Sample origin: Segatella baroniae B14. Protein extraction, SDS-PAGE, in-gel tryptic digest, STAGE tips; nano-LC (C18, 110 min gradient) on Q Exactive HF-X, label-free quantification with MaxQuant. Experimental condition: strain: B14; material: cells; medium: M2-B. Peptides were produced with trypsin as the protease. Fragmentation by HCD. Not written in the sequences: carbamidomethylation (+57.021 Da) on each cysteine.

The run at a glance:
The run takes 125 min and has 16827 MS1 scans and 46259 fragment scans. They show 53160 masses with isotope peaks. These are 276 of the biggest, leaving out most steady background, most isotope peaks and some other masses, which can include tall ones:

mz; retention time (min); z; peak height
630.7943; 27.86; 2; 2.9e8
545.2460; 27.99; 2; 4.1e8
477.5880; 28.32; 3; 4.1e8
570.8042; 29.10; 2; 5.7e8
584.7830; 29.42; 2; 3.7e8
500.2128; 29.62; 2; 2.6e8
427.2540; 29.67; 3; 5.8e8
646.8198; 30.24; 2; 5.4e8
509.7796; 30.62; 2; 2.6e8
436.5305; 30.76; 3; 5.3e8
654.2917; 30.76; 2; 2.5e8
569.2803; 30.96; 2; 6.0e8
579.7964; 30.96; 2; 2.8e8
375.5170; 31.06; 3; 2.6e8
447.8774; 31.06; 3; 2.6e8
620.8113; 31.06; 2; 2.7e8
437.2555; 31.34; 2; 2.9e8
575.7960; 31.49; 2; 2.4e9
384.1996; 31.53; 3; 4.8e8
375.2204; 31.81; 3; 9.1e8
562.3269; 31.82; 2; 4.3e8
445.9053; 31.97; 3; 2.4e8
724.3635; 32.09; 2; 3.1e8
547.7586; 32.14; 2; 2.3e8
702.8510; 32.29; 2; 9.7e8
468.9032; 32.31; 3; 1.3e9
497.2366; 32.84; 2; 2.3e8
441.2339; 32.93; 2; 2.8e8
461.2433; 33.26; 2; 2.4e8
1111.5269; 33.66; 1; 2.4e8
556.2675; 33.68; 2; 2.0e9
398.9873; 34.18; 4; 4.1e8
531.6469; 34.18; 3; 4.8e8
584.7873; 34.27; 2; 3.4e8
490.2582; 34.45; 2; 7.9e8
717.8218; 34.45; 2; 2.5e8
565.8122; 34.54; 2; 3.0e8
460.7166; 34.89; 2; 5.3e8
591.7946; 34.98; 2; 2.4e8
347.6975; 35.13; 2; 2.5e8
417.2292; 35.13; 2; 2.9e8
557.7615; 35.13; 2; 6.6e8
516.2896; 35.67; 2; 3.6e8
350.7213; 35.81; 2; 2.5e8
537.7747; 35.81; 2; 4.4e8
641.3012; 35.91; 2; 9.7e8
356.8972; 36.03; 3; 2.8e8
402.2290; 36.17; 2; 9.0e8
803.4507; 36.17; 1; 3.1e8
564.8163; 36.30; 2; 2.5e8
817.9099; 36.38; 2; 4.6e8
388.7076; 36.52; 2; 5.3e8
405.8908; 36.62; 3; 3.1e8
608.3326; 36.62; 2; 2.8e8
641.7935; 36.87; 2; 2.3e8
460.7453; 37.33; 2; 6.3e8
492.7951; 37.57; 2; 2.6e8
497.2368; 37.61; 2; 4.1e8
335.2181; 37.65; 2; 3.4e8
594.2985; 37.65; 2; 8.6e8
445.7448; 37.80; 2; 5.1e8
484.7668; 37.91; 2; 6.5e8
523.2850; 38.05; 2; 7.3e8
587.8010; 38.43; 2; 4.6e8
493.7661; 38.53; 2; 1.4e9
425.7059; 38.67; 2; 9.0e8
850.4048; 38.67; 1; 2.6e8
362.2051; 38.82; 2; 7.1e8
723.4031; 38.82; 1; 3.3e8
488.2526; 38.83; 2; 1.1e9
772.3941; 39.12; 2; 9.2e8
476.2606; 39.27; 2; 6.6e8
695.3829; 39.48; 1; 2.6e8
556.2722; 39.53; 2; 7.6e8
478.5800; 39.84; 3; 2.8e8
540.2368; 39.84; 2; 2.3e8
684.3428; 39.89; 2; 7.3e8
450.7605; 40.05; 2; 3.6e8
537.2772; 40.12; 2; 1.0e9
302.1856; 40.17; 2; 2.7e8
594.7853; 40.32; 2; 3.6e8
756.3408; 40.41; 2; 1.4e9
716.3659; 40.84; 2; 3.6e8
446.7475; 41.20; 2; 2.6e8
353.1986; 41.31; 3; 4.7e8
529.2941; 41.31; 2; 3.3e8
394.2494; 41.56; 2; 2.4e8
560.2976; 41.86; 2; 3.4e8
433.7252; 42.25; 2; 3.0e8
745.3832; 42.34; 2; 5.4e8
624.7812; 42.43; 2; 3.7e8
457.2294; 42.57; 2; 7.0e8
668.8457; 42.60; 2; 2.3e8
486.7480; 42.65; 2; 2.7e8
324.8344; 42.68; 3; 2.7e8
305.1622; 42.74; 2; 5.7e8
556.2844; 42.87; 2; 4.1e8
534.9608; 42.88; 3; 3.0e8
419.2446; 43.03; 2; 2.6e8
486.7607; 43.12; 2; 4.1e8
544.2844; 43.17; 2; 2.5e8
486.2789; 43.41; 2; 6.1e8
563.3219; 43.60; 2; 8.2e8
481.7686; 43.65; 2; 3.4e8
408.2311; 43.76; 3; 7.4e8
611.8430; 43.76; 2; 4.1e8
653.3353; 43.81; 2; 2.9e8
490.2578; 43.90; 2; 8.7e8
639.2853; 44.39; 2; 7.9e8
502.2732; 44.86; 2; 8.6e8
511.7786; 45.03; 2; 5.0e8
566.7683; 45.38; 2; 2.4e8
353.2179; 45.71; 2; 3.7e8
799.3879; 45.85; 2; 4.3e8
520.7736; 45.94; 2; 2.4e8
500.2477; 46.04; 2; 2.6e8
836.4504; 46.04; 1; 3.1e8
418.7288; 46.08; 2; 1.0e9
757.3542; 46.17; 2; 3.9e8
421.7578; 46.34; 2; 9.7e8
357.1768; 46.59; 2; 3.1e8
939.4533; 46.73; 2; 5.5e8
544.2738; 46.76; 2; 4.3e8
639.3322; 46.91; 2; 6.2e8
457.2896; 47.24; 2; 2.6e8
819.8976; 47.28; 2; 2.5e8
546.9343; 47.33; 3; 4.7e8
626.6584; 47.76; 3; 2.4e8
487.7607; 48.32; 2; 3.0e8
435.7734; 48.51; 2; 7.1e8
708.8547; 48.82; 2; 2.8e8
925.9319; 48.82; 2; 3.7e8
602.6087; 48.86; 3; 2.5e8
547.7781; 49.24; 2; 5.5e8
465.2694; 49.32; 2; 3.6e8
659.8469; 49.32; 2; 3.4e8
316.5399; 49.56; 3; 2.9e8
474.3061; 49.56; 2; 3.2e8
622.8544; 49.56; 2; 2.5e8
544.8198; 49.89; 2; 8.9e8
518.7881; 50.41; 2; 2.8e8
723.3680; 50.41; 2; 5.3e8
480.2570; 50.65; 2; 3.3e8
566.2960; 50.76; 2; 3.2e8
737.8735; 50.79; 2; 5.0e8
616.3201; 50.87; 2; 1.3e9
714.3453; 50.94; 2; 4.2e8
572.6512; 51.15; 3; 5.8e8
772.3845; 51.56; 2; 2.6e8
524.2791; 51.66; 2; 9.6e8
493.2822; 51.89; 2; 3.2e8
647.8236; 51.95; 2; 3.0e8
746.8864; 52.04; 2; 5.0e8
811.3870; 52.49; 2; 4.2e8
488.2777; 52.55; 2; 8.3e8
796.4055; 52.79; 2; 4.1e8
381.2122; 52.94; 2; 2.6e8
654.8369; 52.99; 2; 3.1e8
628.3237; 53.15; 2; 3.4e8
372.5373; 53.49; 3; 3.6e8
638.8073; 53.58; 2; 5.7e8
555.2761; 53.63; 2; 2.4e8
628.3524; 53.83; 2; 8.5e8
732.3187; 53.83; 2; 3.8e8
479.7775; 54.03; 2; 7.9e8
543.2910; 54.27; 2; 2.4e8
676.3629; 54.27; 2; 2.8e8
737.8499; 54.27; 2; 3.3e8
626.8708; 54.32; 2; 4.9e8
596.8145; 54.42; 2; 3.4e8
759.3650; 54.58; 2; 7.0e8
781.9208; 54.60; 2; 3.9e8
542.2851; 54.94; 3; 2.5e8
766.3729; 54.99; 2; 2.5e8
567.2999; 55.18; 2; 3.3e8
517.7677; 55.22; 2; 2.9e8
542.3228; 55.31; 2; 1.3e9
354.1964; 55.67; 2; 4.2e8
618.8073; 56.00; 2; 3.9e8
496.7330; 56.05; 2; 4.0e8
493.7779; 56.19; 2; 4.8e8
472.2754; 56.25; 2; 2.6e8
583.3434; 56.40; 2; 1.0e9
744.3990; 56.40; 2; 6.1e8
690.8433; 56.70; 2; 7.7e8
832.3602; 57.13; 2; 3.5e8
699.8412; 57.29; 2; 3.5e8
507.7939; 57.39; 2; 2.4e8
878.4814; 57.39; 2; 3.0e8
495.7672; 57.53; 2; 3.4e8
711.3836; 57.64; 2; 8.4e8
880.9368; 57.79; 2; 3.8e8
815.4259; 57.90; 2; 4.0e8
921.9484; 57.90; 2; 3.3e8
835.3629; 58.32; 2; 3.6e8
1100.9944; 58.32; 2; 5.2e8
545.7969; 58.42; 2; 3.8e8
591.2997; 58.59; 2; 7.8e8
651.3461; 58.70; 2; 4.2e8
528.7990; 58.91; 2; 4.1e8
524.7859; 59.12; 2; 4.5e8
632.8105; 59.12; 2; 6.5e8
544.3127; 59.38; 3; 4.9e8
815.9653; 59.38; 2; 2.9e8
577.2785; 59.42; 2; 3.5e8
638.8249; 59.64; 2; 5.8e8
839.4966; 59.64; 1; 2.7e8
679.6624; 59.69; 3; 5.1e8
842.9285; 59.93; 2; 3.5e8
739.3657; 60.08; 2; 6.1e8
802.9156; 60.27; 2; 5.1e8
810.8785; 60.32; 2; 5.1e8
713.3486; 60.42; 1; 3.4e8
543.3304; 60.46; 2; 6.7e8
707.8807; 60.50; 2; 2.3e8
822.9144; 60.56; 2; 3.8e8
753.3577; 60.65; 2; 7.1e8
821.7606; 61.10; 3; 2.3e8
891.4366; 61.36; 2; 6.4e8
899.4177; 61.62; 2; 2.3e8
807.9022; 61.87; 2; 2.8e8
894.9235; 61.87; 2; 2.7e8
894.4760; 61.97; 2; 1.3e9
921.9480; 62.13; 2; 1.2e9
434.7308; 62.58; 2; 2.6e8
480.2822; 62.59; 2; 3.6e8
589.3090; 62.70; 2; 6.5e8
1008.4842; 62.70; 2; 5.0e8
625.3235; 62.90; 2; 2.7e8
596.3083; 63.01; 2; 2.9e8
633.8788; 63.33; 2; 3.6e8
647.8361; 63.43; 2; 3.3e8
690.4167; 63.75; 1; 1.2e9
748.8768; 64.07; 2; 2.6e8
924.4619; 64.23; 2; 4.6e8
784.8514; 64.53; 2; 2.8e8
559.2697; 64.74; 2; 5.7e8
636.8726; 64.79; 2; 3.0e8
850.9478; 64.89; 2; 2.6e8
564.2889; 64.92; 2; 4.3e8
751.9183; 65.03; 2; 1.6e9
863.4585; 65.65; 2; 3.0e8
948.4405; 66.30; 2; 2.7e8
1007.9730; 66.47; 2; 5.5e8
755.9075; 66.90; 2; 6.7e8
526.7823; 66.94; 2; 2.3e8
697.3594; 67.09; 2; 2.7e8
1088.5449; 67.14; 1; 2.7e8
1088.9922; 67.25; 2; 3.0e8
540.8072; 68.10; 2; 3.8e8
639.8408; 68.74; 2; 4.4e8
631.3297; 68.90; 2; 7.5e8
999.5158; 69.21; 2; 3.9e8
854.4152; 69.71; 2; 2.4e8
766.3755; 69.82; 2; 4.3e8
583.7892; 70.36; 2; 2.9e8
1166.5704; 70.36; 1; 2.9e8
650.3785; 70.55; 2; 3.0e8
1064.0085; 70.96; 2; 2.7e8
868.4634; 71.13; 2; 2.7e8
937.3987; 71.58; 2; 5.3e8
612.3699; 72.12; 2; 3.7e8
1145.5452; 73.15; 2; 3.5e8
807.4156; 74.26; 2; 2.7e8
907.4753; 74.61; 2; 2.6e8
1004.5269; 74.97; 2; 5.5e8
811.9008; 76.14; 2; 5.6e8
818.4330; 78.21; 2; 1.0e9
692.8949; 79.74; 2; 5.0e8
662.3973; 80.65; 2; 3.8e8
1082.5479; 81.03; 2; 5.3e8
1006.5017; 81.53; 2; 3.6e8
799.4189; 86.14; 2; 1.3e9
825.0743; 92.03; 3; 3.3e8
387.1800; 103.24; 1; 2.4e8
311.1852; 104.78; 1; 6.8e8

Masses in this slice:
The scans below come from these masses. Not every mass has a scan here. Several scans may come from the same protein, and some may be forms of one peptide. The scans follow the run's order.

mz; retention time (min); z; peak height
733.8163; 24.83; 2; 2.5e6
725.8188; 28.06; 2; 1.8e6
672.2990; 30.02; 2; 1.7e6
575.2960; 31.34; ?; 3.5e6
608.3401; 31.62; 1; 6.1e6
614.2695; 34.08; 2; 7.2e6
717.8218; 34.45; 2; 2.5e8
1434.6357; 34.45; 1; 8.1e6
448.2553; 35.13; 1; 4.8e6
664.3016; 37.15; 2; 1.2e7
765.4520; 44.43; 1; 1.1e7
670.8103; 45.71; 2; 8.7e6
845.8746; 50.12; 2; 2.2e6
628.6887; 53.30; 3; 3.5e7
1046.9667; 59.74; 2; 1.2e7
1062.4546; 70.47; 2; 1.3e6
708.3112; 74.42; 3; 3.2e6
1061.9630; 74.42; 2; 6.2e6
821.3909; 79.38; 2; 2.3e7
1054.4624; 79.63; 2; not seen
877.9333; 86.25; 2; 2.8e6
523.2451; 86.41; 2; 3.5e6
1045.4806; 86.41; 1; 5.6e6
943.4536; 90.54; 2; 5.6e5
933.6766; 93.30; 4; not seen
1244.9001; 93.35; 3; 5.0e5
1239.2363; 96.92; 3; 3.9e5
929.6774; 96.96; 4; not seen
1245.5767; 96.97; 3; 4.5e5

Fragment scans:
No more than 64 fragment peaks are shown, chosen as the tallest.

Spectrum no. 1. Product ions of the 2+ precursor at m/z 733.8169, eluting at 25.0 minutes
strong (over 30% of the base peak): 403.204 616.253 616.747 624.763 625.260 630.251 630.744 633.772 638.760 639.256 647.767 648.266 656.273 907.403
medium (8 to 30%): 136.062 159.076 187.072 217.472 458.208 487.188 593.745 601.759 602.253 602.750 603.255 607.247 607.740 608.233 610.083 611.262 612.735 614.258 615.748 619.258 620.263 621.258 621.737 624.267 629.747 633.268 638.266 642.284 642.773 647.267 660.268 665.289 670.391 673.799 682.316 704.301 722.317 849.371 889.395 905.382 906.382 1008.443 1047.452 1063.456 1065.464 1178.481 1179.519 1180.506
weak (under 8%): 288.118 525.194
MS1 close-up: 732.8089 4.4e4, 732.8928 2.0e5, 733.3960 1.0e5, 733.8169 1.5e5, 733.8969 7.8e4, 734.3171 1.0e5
Top hit: DATNGTGQTW[Dioxidation]GGNR
Estimated confidence: 85%
Alternatives: another sequence or form, probability 15%
Source protein: Outer membrane protein (PBR_0331, D8DXY2, Segatella baroniae)
Peak assignments:
403.204	y4
722.317	y6
907.403	y8
1008.443	y9
1065.464	y10
1179.519	y11
187.072	b2
288.118	b3
1178.481	b12
704.301	y6-H2O
889.395	y8-H2O
1047.452	y10-H2O
159.076	a2

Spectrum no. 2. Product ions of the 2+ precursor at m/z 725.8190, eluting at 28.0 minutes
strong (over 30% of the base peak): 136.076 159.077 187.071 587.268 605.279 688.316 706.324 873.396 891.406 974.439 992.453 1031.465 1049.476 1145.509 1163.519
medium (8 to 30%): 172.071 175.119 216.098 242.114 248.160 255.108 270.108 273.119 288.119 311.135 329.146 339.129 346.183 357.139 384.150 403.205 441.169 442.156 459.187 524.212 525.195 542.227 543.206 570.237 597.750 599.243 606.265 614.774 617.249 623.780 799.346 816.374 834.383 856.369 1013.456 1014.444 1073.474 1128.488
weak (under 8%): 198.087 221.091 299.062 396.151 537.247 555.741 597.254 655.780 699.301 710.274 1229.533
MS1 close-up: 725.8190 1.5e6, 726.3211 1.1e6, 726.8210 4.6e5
Compared with scan 1, the neutral mass is about 16.00 Da lighter. The peaks in common include scan 1's b2, b3 and y4. Shifted by that mass: scan 1's y6 to 706.324, y8 to 891.406, y9 to 992.453, y10 to 1049.476, y11 to 1163.519.
Top hit: DATNGTGQTW[Oxidation]GGNR
Estimated confidence: 90%
Source protein: Outer membrane protein (PBR_0331, D8DXY2, Segatella baroniae)
Peak assignments:
175.119	y1
346.183	y3
403.205	y4
605.279	y5
706.324	y6
834.383	y7
891.406	y8
992.453	y9
1049.476	y10
1163.519	y11
187.071	b2
288.119	b3
459.187	b5
617.249	b7
688.316	y6-H2O
816.374	y7-H2O
873.396	y8-H2O
974.439	y9-H2O
1031.465	y10-H2O
1145.509	y11-H2O
623.780	y12-H2O(2+)
270.108	b3-H2O
384.150	b4-H2O
441.169	b5-H2O
442.156	b5-NH3
543.206	b6-NH3
599.243	b7-H2O
159.077	a2
172.071	internal NG
198.087	internal TN-H2O
216.098	internal TN
255.108	internal TNG-H2O
273.119	internal TNG

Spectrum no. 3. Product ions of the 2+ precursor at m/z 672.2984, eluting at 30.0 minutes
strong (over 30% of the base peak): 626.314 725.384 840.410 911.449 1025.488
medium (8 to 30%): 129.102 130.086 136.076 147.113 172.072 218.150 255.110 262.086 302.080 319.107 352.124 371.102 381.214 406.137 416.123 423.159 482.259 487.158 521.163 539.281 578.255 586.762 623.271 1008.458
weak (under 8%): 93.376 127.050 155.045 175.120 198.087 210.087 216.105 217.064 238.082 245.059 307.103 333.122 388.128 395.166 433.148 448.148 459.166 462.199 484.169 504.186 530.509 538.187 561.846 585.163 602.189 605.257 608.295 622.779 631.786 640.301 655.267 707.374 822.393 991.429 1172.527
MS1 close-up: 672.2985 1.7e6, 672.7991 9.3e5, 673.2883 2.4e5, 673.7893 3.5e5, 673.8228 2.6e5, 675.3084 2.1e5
Top hit: GNM[Oxidation]NADVSGTYAK
Estimated confidence: 99%
Source protein: Outer membrane protein (PBR_0331, D8DXY2, Segatella baroniae)
Peak assignments:
147.113	y1
218.150	y2
381.214	y3
482.259	y4
539.281	y5
626.314	y6
725.384	y7
840.410	y8
911.449	y9
1025.488	y10
1172.527	y11
586.762	y11(2+)
172.072	b2
319.107	b3
433.148	b4
504.186	b5
129.102	y1-H2O
130.086	y1-NH3
707.374	y7-H2O
822.393	y8-H2O
1008.458	y10-NH3
578.255	y11-NH3(2+)
155.045	b2-NH3
255.110	b3-CH4SO
302.080	b3-NH3
416.123	b4-NH3
487.158	b5-NH3
602.189	b6-NH3
640.301	precursor-CH4SO(2+)
262.086	internal NM[Oxidation]
333.122	internal M[Oxidation]NA
448.148	internal M[Oxidation]NAD
136.076	imm Y

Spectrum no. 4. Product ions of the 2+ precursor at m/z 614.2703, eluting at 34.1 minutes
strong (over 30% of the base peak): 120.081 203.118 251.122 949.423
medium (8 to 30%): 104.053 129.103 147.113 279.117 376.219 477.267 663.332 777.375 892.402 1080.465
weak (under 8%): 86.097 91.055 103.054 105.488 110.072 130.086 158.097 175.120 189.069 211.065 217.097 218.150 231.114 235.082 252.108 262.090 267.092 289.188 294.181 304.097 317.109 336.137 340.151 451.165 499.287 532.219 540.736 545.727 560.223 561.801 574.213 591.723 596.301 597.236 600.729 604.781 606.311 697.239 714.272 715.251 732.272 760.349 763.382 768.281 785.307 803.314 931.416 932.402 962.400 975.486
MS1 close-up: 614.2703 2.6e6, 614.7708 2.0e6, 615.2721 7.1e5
Top hit: FMGDNGETSAAK
Estimated confidence: 99%
Source protein: Outer membrane protein (PBR_0331, D8DXY2, Segatella baroniae)
Peak assignments:
147.113	y1
218.150	y2
289.188	y3
376.219	y4
477.267	y5
606.311	y6
663.332	y7
777.375	y8
892.402	y9
949.423	y10
1080.465	y11
540.736	y11(2+)
279.117	b2
336.137	b3
451.165	b4
129.103	y1-H2O
130.086	y1-NH3
760.349	y8-NH3
931.416	y10-H2O
932.402	y10-NH3
532.219	y11-NH3(2+)
251.122	a2
189.069	internal MG
304.097	internal MGD
104.053	imm M
120.081	imm F

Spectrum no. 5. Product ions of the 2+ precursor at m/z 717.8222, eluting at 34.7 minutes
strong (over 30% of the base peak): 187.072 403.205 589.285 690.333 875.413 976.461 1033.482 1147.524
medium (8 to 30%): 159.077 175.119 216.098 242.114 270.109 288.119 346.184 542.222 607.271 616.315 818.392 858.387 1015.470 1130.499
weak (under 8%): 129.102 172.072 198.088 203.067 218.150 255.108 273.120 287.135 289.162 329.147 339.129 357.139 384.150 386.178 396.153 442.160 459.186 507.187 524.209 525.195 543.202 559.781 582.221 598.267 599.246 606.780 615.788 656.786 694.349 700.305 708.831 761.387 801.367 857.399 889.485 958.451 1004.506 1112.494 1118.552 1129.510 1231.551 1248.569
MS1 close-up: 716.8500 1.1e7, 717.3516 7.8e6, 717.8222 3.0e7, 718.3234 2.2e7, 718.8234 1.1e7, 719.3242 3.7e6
Compared with scan 2, the neutral mass is about 15.99 Da lighter. Recurring here: that scan's b2, b3, b5, y1, y3 and y4. Shifted by that mass: that scan's y5 to 589.285, y6 to 690.333, y7 to 818.392, y8 to 875.413, y9 to 976.461.
Top hit: DATNGTGQTWGGNR
Estimated confidence: 99%
Source protein: Outer membrane protein (PBR_0331, D8DXY2, Segatella baroniae)
Peak assignments:
175.119	y1
289.162	y2
346.184	y3
403.205	y4
589.285	y5
690.333	y6
818.392	y7
875.413	y8
976.461	y9
1033.482	y10
1147.524	y11
1248.569	y12
187.072	b2
288.119	b3
459.186	b5
386.178	y4-NH3
801.367	y7-NH3
857.399	y8-H2O
858.387	y8-NH3
958.451	y9-H2O
1015.470	y10-H2O
1129.510	y11-H2O
1130.499	y11-NH3
1231.551	y12-NH3
615.788	y12-H2O(2+)
270.109	b3-H2O
384.150	b4-H2O
442.160	b5-NH3
542.222	b6-H2O
543.202	b6-NH3
599.246	b7-H2O
159.077	a2
172.072	internal NG
198.088	internal TN-H2O
216.098	internal TN
255.108	internal TNG-H2O
273.120	internal TNG
287.135	internal ATN

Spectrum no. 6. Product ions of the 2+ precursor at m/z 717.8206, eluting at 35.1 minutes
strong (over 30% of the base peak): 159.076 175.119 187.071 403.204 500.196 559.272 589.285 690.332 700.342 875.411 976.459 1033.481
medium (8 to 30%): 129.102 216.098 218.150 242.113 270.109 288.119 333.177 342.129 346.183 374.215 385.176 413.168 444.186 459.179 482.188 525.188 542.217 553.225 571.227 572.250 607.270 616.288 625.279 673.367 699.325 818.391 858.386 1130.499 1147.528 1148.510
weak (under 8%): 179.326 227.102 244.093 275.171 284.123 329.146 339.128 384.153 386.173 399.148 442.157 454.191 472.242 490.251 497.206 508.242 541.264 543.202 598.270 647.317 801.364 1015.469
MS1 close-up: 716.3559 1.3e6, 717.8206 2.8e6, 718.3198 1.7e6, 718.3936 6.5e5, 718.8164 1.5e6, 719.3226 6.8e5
Same precursor as scan 5 and at about the same time. Shared peaks include that scan's y4, y5, y6, y7, y8, y9, y10 and y11.
Top hit: DATNGTGQTWGGNR
Estimated confidence: 99%
Source protein: Outer membrane protein (PBR_0331, D8DXY2, Segatella baroniae)
Peak assignments:
175.119	y1
346.183	y3
403.204	y4
589.285	y5
690.332	y6
818.391	y7
875.411	y8
976.459	y9
1033.481	y10
1147.528	y11
187.071	b2
288.119	b3
459.179	b5
801.364	y7-NH3
858.386	y8-NH3
1015.469	y10-H2O
508.242	y10-H2O(2+)
1130.499	y11-NH3
270.109	b3-H2O
384.153	b4-H2O
442.157	b5-NH3
542.217	b6-H2O
543.202	b6-NH3
159.076	a2
216.098	internal TN

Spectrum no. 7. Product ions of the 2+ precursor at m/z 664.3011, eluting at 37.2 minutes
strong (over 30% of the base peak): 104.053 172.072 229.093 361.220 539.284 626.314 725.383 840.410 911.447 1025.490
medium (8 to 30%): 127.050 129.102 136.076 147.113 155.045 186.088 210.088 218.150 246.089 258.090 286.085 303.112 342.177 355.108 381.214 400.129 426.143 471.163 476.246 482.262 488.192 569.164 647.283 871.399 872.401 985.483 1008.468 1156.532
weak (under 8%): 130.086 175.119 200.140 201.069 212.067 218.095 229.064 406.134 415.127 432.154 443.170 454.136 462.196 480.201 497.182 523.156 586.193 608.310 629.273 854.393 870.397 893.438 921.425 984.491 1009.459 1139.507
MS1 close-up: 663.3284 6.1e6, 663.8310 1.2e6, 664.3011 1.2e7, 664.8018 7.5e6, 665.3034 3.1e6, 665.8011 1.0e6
Relative to scan 3, the neutral mass is about 15.99 Da lighter. The peaks in common include scan 3's y3, y4, y5, y6, y7, y8, y9 and y10. Moved by the same mass: scan 3's b3 to 303.112, b5 to 488.192, y11 to 1156.532.
Top hit: GNMNADVSGTYAK
Estimated confidence: 99%
Source protein: Outer membrane protein (PBR_0331, D8DXY2, Segatella baroniae)
Peak assignments:
147.113	y1
218.150	y2
381.214	y3
482.262	y4
539.284	y5
626.314	y6
725.383	y7
840.410	y8
911.447	y9
1025.490	y10
1156.532	y11
172.072	b2
303.112	b3
488.192	b5
129.102	y1-H2O
130.086	y1-NH3
200.140	y2-H2O
608.310	y6-H2O
893.438	y9-H2O
1008.468	y10-NH3
1139.507	y11-NH3
155.045	b2-NH3
286.085	b3-NH3
400.129	b4-NH3
471.163	b5-NH3
586.193	b6-NH3
186.088	internal NA
218.095	internal NM-CO
246.089	internal NM
432.154	internal MNAD
104.053	imm M
136.076	imm Y

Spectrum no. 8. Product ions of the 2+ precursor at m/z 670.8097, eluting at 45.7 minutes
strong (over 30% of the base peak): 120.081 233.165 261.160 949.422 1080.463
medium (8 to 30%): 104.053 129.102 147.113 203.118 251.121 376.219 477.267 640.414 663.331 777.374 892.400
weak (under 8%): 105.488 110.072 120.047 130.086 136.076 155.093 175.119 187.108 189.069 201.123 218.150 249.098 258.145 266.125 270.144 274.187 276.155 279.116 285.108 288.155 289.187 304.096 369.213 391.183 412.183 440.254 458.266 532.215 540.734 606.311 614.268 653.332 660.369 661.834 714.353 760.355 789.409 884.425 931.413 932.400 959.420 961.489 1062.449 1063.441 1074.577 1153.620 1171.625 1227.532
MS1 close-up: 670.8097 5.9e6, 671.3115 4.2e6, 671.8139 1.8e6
Against scan 4, this peptide measures about 113.08 Da heavier. The peaks in common include scan 4's y5, y6, y7, y8, y9, y10, y11 and y11(2+).
Top hit: LFMGDNGETSAAK
Estimated confidence: 99%
Source protein: Outer membrane protein (PBR_0331, D8DXY2, Segatella baroniae)
Peak assignments:
147.113	y1
218.150	y2
289.187	y3
376.219	y4
477.267	y5
606.311	y6
663.331	y7
777.374	y8
892.400	y9
949.422	y10
1080.463	y11
540.734	y11(2+)
1227.532	y12
614.268	y12(2+)
261.160	b2
129.102	y1-H2O
130.086	y1-NH3
201.123	y2-NH3
931.413	y10-H2O
932.400	y10-NH3
1062.449	y11-H2O
1063.441	y11-NH3
233.165	a2
189.069	internal MG
251.121	internal FM-CO
279.116	internal FM
304.096	internal MGD
104.053	imm M
120.081	imm F

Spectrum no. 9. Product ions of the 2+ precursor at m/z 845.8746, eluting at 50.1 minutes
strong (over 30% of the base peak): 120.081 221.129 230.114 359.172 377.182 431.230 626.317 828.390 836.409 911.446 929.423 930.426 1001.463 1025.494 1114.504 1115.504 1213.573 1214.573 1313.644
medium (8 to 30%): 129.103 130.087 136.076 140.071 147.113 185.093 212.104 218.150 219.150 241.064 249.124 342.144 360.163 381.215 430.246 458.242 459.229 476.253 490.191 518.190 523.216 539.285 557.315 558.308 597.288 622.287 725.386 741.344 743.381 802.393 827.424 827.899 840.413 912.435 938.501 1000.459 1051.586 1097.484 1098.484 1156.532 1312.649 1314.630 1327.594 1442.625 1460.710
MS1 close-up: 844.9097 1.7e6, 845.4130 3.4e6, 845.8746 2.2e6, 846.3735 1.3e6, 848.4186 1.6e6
Against scan 7, this peptide measures about 363.15 Da heavier. Shared peaks include scan 7's y3, y5, y6, y7, y8, y9, y10 and y11.
Top hit: TFDGNMNADVSGTYAK
Estimated confidence: 99%
Source protein: Outer membrane protein (PBR_0331, D8DXY2, Segatella baroniae)
Peak assignments:
147.113	y1
218.150	y2
381.215	y3
539.285	y5
626.317	y6
725.386	y7
840.413	y8
911.446	y9
1025.494	y10
1156.532	y11
1327.594	y13
1442.625	y14
249.124	b2
129.103	y1-H2O
130.087	y1-NH3
518.190	b5-NH3
221.129	a2
120.081	imm F
136.076	imm Y

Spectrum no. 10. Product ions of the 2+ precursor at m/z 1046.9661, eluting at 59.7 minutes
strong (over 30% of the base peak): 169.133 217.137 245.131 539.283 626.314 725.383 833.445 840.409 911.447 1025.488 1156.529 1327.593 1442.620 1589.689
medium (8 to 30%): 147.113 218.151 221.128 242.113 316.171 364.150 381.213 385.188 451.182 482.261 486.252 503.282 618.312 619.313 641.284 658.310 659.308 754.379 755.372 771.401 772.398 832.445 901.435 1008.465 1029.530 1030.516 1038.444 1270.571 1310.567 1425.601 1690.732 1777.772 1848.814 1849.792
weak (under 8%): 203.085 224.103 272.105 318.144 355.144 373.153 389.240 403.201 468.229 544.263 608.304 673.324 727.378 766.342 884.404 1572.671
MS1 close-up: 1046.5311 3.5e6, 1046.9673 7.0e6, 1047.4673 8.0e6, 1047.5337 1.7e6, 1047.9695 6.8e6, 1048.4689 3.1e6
Compared with scan 9, the neutral mass is about 402.18 Da heavier. Shared peaks include that scan's y6, y7, y8, y9, y10, y11, y13 and y14.
Top hit: LMASTFDGNMNADVSGTYAK
Estimated confidence: 99%
Source protein: Outer membrane protein (PBR_0331, D8DXY2, Segatella baroniae)
Peak assignments:
147.113	y1
218.151	y2
381.213	y3
482.261	y4
539.283	y5
626.314	y6
725.383	y7
840.409	y8
911.447	y9
1025.488	y10
1156.529	y11
1270.571	y12
1327.593	y13
1442.620	y14
1589.689	y15
1690.732	y16
1777.772	y17
1848.814	y18
245.131	b2
316.171	b3
403.201	b4
766.342	b7
608.304	y6-H2O
1008.465	y10-NH3
1310.567	y13-NH3
1425.601	y14-NH3
1572.671	y15-NH3
385.188	b4-H2O
217.137	a2
203.085	internal MA
364.150	internal TFD
451.182	internal STFD

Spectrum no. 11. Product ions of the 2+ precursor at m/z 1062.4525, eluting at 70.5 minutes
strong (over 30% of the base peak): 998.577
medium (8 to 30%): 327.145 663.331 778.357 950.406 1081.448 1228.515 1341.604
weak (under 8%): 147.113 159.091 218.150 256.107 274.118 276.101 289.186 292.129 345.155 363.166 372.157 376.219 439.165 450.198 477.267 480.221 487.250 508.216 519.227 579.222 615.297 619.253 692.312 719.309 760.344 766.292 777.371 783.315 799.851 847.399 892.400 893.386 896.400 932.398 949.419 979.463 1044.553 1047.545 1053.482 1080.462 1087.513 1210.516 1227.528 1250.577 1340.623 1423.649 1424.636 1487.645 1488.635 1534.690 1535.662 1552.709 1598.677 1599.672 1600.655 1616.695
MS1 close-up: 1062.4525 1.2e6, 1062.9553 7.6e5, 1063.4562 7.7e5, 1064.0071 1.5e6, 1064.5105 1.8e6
Relative to scan 8, the neutral mass is about 783.29 Da heavier. Recurring here: that scan's y1, y2, y3, y4, y5 and y7.
Top hit: WSAYQM[Oxidation]LFMGDN[Deamidated]GETSAAK
Estimated confidence: 98%
Source protein: Outer membrane protein (PBR_0331, D8DXY2, Segatella baroniae)
Peak assignments:
147.113	y1
218.150	y2
289.186	y3
376.219	y4
477.267	y5
663.331	y7
778.357	y8
893.386	y9
950.406	y10
1081.448	y11
1228.515	y12
1341.604	y13
1488.635	y14
1616.695	y15
274.118	b2
345.155	b3
508.216	b4
783.315	b6
896.400	b7
760.344	y8-H2O
932.398	y10-H2O
1424.636	y14-CH4SO
1598.677	y15-H2O
1599.672	y15-NH3
799.851	y15-H2O(2+)
256.107	b2-H2O
327.145	b3-H2O
619.253	b5-NH3
766.292	b6-NH3
979.463	b8-CH4SO
480.221	a4
276.101	internal QM[Oxidation]
292.129	internal YQ
363.166	internal AYQ
439.165	internal YQM[Oxidation]
450.198	internal SAYQ
159.091	imm W

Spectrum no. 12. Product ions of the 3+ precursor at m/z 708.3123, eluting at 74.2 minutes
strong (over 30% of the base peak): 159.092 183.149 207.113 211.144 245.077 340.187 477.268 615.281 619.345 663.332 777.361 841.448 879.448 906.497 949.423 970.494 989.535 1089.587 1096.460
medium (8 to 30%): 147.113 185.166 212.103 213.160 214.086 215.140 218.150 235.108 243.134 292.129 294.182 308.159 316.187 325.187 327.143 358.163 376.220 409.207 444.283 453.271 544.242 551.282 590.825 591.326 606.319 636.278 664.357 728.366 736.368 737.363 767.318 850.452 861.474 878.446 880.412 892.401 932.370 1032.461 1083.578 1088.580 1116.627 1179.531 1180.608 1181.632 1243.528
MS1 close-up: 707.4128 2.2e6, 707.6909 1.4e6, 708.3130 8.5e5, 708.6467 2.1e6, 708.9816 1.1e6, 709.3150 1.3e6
Against scan 11, the neutral mass is about 0.98 Da lighter. Recurring here: scan 11's y1, y2, y4, y5 and y7. Shifted by that mass: scan 11's y9 to 892.401, y10 to 949.423.
Top hit: WSAYQMLFM[Oxidation]GDNGETSAAK
Estimated confidence: 99%
Source protein: Outer membrane protein (PBR_0331, D8DXY2, Segatella baroniae)
Peak assignments:
147.113	y1
218.150	y2
376.220	y4
477.268	y5
663.332	y7
892.401	y9
949.423	y10
1096.460	y11
1243.528	y12
636.278	b5
767.318	b6
1032.461	y11-CH4SO
1179.531	y12-CH4SO
327.143	b3-H2O
159.092	imm W

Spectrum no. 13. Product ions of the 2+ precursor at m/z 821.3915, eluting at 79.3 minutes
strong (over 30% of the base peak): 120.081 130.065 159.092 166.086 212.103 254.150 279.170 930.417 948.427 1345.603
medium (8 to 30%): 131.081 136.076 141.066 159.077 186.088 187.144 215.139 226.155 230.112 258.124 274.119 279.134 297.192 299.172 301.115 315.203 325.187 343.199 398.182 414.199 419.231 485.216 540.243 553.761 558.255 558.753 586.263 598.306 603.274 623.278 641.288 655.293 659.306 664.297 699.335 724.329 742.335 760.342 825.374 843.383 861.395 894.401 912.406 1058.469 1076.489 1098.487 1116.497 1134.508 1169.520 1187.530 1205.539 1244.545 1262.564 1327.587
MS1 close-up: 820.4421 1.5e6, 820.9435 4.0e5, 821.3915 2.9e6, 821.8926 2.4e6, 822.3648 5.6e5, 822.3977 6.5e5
Top hit: IGQDGSTTTSWAGTLF
Estimated confidence: 99%
Source protein: Outer membrane protein (PBR_0331, D8DXY2, Segatella baroniae)
Peak assignments:
166.086	y1
279.170	y2
299.172	b3
414.199	b4
558.255	b6
659.306	b7
760.342	b8
861.395	b9
948.427	b10
1134.508	b11
1205.539	b12
1262.564	b13
419.231	y4-H2O
540.243	b6-H2O
641.288	b7-H2O
742.335	b8-H2O
843.383	b9-H2O
930.417	b10-H2O
1116.497	b11-H2O
1187.530	b12-H2O
1244.545	b13-H2O
1345.603	b14-H2O
131.081	internal GT-CO
141.066	internal GT-H2O
159.077	internal GT
186.088	internal GQ
187.144	internal TL-CO
212.103	internal AGT-H2O
215.139	internal TL
230.112	internal AGT
258.124	internal WA
274.119	internal SW
301.115	internal GQD
343.199	internal AGTL
120.081	imm F
159.092	imm W

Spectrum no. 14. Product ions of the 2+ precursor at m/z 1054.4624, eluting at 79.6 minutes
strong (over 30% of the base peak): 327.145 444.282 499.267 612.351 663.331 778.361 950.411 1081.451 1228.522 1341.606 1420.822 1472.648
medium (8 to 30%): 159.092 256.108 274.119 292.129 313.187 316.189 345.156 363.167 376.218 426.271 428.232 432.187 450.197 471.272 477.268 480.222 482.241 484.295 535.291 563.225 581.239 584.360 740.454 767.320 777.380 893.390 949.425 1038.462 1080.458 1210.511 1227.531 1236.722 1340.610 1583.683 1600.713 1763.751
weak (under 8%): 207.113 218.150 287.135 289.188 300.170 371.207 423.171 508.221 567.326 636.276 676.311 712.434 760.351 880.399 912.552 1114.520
Against scan 11, this peptide measures about 15.98 Da lighter. The peaks in common include that scan's y5, y7, y8, y9, y10, y11, y12 and y13. Shifted by that mass: that scan's b6 to 767.320, y14 to 1472.648, y15 to 1600.713.
Top hit: WSAYQMLFMGDN[Deamidated]GETSAAK
Estimated confidence: 98%
Source protein: Outer membrane protein (PBR_0331, D8DXY2, Segatella baroniae)
Peak assignments:
218.150	y2
289.188	y3
376.218	y4
477.268	y5
663.331	y7
778.361	y8
893.390	y9
950.411	y10
1081.451	y11
1228.522	y12
1341.606	y13
1472.648	y14
1600.713	y15
1763.751	y16
274.119	b2
345.156	b3
508.221	b4
636.276	b5
767.320	b6
880.399	b7
760.351	y8-H2O
1210.511	y12-H2O
1583.683	y15-NH3
256.108	b2-H2O
327.145	b3-H2O
480.222	a4
292.129	internal YQ
363.167	internal AYQ
423.171	internal YQM
450.197	internal SAYQ
159.092	imm W

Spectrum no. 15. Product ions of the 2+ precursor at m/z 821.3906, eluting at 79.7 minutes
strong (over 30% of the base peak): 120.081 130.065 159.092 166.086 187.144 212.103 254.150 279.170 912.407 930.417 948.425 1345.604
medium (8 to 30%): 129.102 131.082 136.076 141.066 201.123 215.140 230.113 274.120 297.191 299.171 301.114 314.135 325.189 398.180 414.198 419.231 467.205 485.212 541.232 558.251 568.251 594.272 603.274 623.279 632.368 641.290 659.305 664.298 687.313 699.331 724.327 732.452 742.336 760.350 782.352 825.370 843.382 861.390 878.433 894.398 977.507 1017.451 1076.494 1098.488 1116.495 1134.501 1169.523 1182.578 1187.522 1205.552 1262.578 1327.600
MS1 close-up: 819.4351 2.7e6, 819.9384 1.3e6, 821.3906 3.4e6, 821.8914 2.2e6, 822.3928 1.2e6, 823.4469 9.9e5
The same precursor as scan 13 and at about the same time. The peaks in common include that scan's b8, b9, b10, b11, b12, b13, y1 and y2.
Top hit: IGQDGSTTTSWAGTLF
Estimated confidence: 99%
Source protein: Outer membrane protein (PBR_0331, D8DXY2, Segatella baroniae)
Peak assignments:
166.086	y1
279.170	y2
299.171	b3
414.198	b4
558.251	b6
659.305	b7
760.350	b8
861.390	b9
948.425	b10
1134.501	b11
1205.552	b12
1262.578	b13
419.231	y4-H2O
541.232	b6-NH3
641.290	b7-H2O
742.336	b8-H2O
843.382	b9-H2O
930.417	b10-H2O
1116.495	b11-H2O
1187.522	b12-H2O
1345.604	b14-H2O
187.144	internal TL-CO
212.103	internal AGT-H2O
215.140	internal TL
230.113	internal AGT
274.120	internal SW
301.114	internal GQD
120.081	imm F
159.092	imm W

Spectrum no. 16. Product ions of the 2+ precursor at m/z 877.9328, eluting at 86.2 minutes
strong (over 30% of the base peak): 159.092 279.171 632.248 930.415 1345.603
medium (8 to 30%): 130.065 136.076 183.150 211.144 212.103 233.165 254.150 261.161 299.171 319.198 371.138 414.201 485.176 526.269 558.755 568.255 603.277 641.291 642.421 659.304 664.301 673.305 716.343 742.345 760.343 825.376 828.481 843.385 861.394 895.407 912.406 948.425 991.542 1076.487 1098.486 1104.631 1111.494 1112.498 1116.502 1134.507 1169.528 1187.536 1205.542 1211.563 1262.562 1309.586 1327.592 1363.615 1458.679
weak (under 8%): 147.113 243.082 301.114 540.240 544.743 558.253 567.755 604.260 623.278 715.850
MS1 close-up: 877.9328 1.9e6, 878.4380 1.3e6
Compared with scan 13, this peptide measures about 113.08 Da heavier. The peaks in common include scan 13's b6, b7, b8, b9, b10, b11, b12 and b13. Moved by the same mass: that scan's y1 to 279.171 (y2 here).
Top hit: IGQDGSTTTSWAGTLFL
Estimated confidence: 99%
Source protein: Outer membrane protein (PBR_0331, D8DXY2, Segatella baroniae)
Peak assignments:
279.171	y2
299.171	b3
414.201	b4
558.253	b6
659.304	b7
760.343	b8
861.394	b9
948.425	b10
1134.507	b11
1205.542	b12
1262.562	b13
1363.615	b14
261.161	y2-H2O
540.240	b6-H2O
641.291	b7-H2O
742.345	b8-H2O
843.385	b9-H2O
930.415	b10-H2O
1116.502	b11-H2O
1187.536	b12-H2O
1345.603	b14-H2O
1458.679	b15-H2O
301.114	internal GQD
159.092	imm W

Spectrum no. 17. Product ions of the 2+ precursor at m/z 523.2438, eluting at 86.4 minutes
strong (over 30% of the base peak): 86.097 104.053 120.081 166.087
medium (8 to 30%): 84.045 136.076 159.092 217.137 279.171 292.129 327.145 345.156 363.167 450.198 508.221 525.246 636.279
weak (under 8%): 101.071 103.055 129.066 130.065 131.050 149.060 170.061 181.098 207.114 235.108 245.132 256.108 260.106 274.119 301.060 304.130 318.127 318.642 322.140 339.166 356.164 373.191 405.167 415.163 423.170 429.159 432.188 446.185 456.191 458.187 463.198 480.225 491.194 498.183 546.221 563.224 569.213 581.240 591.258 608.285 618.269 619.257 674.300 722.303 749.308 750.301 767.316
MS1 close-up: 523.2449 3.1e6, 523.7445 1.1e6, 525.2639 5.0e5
Against scan 14, this peptide measures about 1062.44 Da lighter. Shared peaks include scan 14's b2, b3, b4, b5 and b6. Shifted by that mass: scan 14's y12 to 166.087 (y1 here), y13 to 279.171 (y2 here).
Top hit: WSAYQMLF
Estimated confidence: 99%
Source protein: Outer membrane protein (PBR_0331, D8DXY2, Segatella baroniae)
Peak assignments:
166.087	y1
279.171	y2
274.119	b2
345.156	b3
508.221	b4
636.279	b5
767.316	b6
256.108	b2-H2O
327.145	b3-H2O
618.269	b5-H2O
619.257	b5-NH3
749.308	b6-H2O
480.225	a4
608.285	a5
207.114	internal AY-CO
217.137	internal ML-CO
235.108	internal AY
245.132	internal ML
260.106	internal QM
292.129	internal YQ
304.130	internal SAY-H2O
322.140	internal SAY
363.167	internal AYQ
373.191	internal QML
423.170	internal YQM
450.198	internal SAYQ
84.045	imm Q-NH3
86.097	imm L/I
101.071	imm Q
104.053	imm M
120.081	imm F
136.076	imm Y
159.092	imm W

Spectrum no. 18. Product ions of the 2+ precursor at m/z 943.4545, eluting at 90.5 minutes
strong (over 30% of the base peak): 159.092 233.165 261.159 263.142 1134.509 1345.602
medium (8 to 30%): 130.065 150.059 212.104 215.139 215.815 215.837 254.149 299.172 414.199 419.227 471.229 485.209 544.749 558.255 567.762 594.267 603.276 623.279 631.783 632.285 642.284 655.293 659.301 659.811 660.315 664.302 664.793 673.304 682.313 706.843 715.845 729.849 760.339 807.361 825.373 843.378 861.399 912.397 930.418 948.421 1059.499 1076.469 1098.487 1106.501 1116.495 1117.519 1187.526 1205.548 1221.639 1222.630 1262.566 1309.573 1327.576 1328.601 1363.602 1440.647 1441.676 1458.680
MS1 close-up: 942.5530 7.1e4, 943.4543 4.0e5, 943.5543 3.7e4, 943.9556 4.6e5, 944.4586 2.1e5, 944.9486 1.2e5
Compared with scan 16, this peptide measures about 131.04 Da heavier. The peaks in common include scan 16's b7, b8, b9, b10, b11, b12, b13 and b14.
Top hit: IGQDGSTTTSWAGTLFLM
Estimated confidence: 99%
Source protein: Outer membrane protein (PBR_0331, D8DXY2, Segatella baroniae)
Peak assignments:
150.059	y1
263.142	y2
299.172	b3
414.199	b4
471.229	b5
558.255	b6
659.301	b7
760.339	b8
861.399	b9
948.421	b10
1134.509	b11
1205.548	b12
1262.566	b13
1363.602	b14
642.284	b7-NH3
843.378	b9-H2O
930.418	b10-H2O
1116.495	b11-H2O
1187.526	b12-H2O
1345.602	b14-H2O
1458.680	b15-H2O
215.139	internal TL
233.165	internal LF-CO
261.159	internal LF
419.227	internal GTLF
159.092	imm W

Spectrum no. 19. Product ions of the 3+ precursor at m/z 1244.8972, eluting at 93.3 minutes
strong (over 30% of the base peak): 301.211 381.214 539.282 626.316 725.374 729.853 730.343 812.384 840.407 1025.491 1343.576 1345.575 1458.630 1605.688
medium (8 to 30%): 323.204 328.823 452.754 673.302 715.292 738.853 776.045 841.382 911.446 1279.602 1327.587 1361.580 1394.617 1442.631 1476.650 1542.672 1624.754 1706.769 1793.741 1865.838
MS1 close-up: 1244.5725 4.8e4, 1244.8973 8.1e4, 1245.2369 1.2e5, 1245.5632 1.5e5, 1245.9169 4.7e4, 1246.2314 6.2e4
Top hit: IGQDGSTTTSWAGTLFLMASTFDGNM[Oxidation]NADVSGTYAK with an M+1 precursor
Estimated confidence: 85%
Alternatives: another sequence or form, probability 15%
Source protein: Outer membrane protein (PBR_0331, D8DXY2, Segatella baroniae)
Peak assignments:
381.214	y3
539.282	y5
626.316	y6
725.374	y7
840.407	y8
911.446	y9
1025.491	y10
1343.576	y13
1458.630	y14
1605.688	y15
1394.617	y14-CH4SO

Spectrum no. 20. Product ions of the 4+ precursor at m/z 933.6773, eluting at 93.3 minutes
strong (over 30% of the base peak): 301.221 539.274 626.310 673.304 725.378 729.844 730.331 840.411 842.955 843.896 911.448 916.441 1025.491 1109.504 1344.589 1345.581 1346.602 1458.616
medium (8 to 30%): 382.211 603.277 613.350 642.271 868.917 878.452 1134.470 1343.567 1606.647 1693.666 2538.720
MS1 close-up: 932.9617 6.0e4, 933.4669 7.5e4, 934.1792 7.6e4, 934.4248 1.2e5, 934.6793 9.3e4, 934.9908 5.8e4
Compared with scan 3, this peptide measures about 2388.10 Da heavier. The peaks in common include that scan's y5, y6, y7, y8, y9 and y10.
Top hit: IGQDGSTTTSWAGTLFLMASTFDGNM[Oxidation]NADVSGTYAK
Estimated confidence: 60%
Alternatives: another sequence or form, probability 40%
Source protein: Outer membrane protein (PBR_0331, D8DXY2, Segatella baroniae), if the peptide is right
Peak assignments:
539.274	y5
626.310	y6
725.378	y7
840.411	y8
911.448	y9
1025.491	y10
1343.567	y13
1458.616	y14
642.271	b7-NH3
1345.581	b14-H2O
1346.602	b14-NH3

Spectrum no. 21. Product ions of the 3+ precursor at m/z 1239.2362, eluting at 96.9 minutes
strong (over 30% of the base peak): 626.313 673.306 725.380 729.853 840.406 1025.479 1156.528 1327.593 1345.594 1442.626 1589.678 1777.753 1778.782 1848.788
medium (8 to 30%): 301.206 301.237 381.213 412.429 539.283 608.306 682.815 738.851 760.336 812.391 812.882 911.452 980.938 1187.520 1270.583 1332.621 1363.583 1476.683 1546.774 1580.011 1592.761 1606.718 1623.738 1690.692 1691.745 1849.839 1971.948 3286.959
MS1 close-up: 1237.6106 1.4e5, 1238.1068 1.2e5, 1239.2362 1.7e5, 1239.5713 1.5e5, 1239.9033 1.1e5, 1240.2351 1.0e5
Compared with scan 10, the neutral mass is about 1622.77 Da heavier. The peaks in common include that scan's y10, y11, y12, y13, y14, y15, y17 and y18.
Top hit: IGQDGSTTTSWAGTLFLMASTFDGNMNADVSGTYAK
Estimated confidence: 90%
Source protein: Outer membrane protein (PBR_0331, D8DXY2, Segatella baroniae)
Peak assignments:
381.213	y3
539.283	y5
626.313	y6
725.380	y7
840.406	y8
911.452	y9
1025.479	y10
1156.528	y11
1270.583	y12
1327.593	y13
1442.626	y14
1589.678	y15
1777.753	y17
1848.788	y18
760.336	b8
1476.683	b15
1623.738	b16
608.306	y6-H2O
1187.520	b12-H2O
1345.594	b14-H2O
1606.718	b16-NH3

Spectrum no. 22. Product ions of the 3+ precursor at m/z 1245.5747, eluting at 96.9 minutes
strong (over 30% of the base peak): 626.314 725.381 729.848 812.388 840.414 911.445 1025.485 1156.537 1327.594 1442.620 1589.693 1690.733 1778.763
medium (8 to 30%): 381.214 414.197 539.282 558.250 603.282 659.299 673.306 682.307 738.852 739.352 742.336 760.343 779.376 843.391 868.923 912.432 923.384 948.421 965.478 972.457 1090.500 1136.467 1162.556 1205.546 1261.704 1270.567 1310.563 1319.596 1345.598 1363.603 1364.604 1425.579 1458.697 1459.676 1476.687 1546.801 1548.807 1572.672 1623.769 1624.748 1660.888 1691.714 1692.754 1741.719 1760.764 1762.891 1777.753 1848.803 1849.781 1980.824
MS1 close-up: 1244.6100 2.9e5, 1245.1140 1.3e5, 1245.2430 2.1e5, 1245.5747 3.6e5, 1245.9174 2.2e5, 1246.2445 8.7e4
Top hit: IGQDGSTTTSWAGTLFLM[Oxidation]ASTFDGNMNADVSGTYAK with an M+3 precursor
Estimated confidence: 99%
Source protein: Outer membrane protein (PBR_0331, D8DXY2, Segatella baroniae)
Peak assignments:
381.214	y3
539.282	y5
626.314	y6
725.381	y7
840.414	y8
911.445	y9
1025.485	y10
1156.537	y11
1270.567	y12
1327.594	y13
1442.620	y14
1589.693	y15
1690.733	y16
1777.753	y17
1848.803	y18
414.197	b4
558.250	b6
659.299	b7
760.343	b8
948.421	b10
1205.546	b12
1363.603	b14
1476.687	b15
1623.769	b16
1310.563	y13-NH3
1425.579	y14-NH3
1572.672	y15-NH3
1760.764	y17-NH3
742.336	b8-H2O
843.391	b9-H2O
1345.598	b14-H2O
1458.697	b15-H2O
1459.676	b15-NH3
1364.604	b14 M+1
1778.763	y17 M+1

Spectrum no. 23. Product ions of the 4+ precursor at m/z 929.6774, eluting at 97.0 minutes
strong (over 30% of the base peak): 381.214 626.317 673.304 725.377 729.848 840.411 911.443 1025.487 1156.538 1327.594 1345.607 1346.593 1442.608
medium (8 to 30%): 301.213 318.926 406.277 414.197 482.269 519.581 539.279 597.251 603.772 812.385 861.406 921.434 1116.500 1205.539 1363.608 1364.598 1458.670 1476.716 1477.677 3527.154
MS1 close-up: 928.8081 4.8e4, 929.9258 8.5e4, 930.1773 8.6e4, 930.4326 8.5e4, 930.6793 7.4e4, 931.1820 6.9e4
The same neutral mass as scan 21, at another charge and at about the same time. Recurring here: that scan's y6, y7, y8, y9, y10, y11, y13 and y14.
Top hit: IGQDGSTTTSWAGTLFLMASTFDGNMNADVSGTYAK
Estimated confidence: 90%
Source protein: Outer membrane protein (PBR_0331, D8DXY2, Segatella baroniae)
Peak assignments:
381.214	y3
482.269	y4
539.279	y5
626.317	y6
725.377	y7
840.411	y8
911.443	y9
1025.487	y10
1156.538	y11
1327.594	y13
1442.608	y14
414.197	b4
861.406	b9
1205.539	b12
1363.608	b14
1476.716	b15
1116.500	b11-H2O
1345.607	b14-H2O
1346.593	b14-NH3
1458.670	b15-H2O

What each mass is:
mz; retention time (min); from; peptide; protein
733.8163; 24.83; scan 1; DATNGTGQTW[Dioxidation]GGNR; Outer membrane protein (D8DXY2)
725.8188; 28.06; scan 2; DATNGTGQTW[Oxidation]GGNR; Outer membrane protein (D8DXY2)
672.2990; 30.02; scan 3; GNM[Oxidation]NADVSGTYAK; Outer membrane protein (D8DXY2)
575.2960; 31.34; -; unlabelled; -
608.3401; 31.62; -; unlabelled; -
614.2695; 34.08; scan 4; FMGDNGETSAAK; Outer membrane protein (D8DXY2)
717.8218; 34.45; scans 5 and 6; DATNGTGQTWGGNR; Outer membrane protein (D8DXY2)
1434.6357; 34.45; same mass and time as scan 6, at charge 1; DATNGTGQTWGGNR; Outer membrane protein (D8DXY2)
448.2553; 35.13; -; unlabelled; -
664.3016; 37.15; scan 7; GNMNADVSGTYAK; Outer membrane protein (D8DXY2)
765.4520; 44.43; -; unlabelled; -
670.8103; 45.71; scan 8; LFMGDNGETSAAK; Outer membrane protein (D8DXY2)
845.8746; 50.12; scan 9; TFDGNMNADVSGTYAK; Outer membrane protein (D8DXY2)
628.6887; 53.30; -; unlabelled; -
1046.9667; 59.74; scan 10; LMASTFDGNMNADVSGTYAK; Outer membrane protein (D8DXY2)
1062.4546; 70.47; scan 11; WSAYQM[Oxidation]LFMGDN[Deamidated]GETSAAK; Outer membrane protein (D8DXY2)
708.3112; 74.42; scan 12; WSAYQMLFM[Oxidation]GDNGETSAAK; Outer membrane protein (D8DXY2)
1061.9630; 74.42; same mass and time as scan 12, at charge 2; WSAYQMLFM[Oxidation]GDNGETSAAK; Outer membrane protein (D8DXY2)
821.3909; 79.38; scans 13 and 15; IGQDGSTTTSWAGTLF; Outer membrane protein (D8DXY2)
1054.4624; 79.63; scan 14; WSAYQMLFMGDN[Deamidated]GETSAAK; Outer membrane protein (D8DXY2)
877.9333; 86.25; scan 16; IGQDGSTTTSWAGTLFL; Outer membrane protein (D8DXY2)
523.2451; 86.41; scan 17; WSAYQMLF; Outer membrane protein (D8DXY2)
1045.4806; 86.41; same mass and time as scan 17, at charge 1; WSAYQMLF; Outer membrane protein (D8DXY2)
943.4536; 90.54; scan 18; IGQDGSTTTSWAGTLFLM; Outer membrane protein (D8DXY2)
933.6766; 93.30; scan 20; IGQDGSTTTSWAGTLFLMASTFDGNM[Oxidation]NADVSGTYAK (uncertain); Outer membrane protein (D8DXY2), if the peptide is right
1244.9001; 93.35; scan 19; IGQDGSTTTSWAGTLFLMASTFDGNM[Oxidation]NADVSGTYAK with an M+1 precursor; Outer membrane protein (D8DXY2)
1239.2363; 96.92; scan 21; IGQDGSTTTSWAGTLFLMASTFDGNMNADVSGTYAK; Outer membrane protein (D8DXY2)
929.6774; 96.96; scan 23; IGQDGSTTTSWAGTLFLMASTFDGNMNADVSGTYAK; Outer membrane protein (D8DXY2)
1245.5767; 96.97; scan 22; IGQDGSTTTSWAGTLFLM[Oxidation]ASTFDGNMNADVSGTYAK with an M+3 precursor; Outer membrane protein (D8DXY2)

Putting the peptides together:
- Scans 1, 2, 3, 4, 5, 6, 7, 8, 9, 10, 11, 12, 13, 14, 15, 16, 17, 18, 19, 21, 22 and 23: 12 peptides of Outer membrane protein (PBR_0331, D8DXY2, Segatella baroniae). These scans cover residues 264-282 and 288-337 of its 537 residues. Scan 20 may belong here too.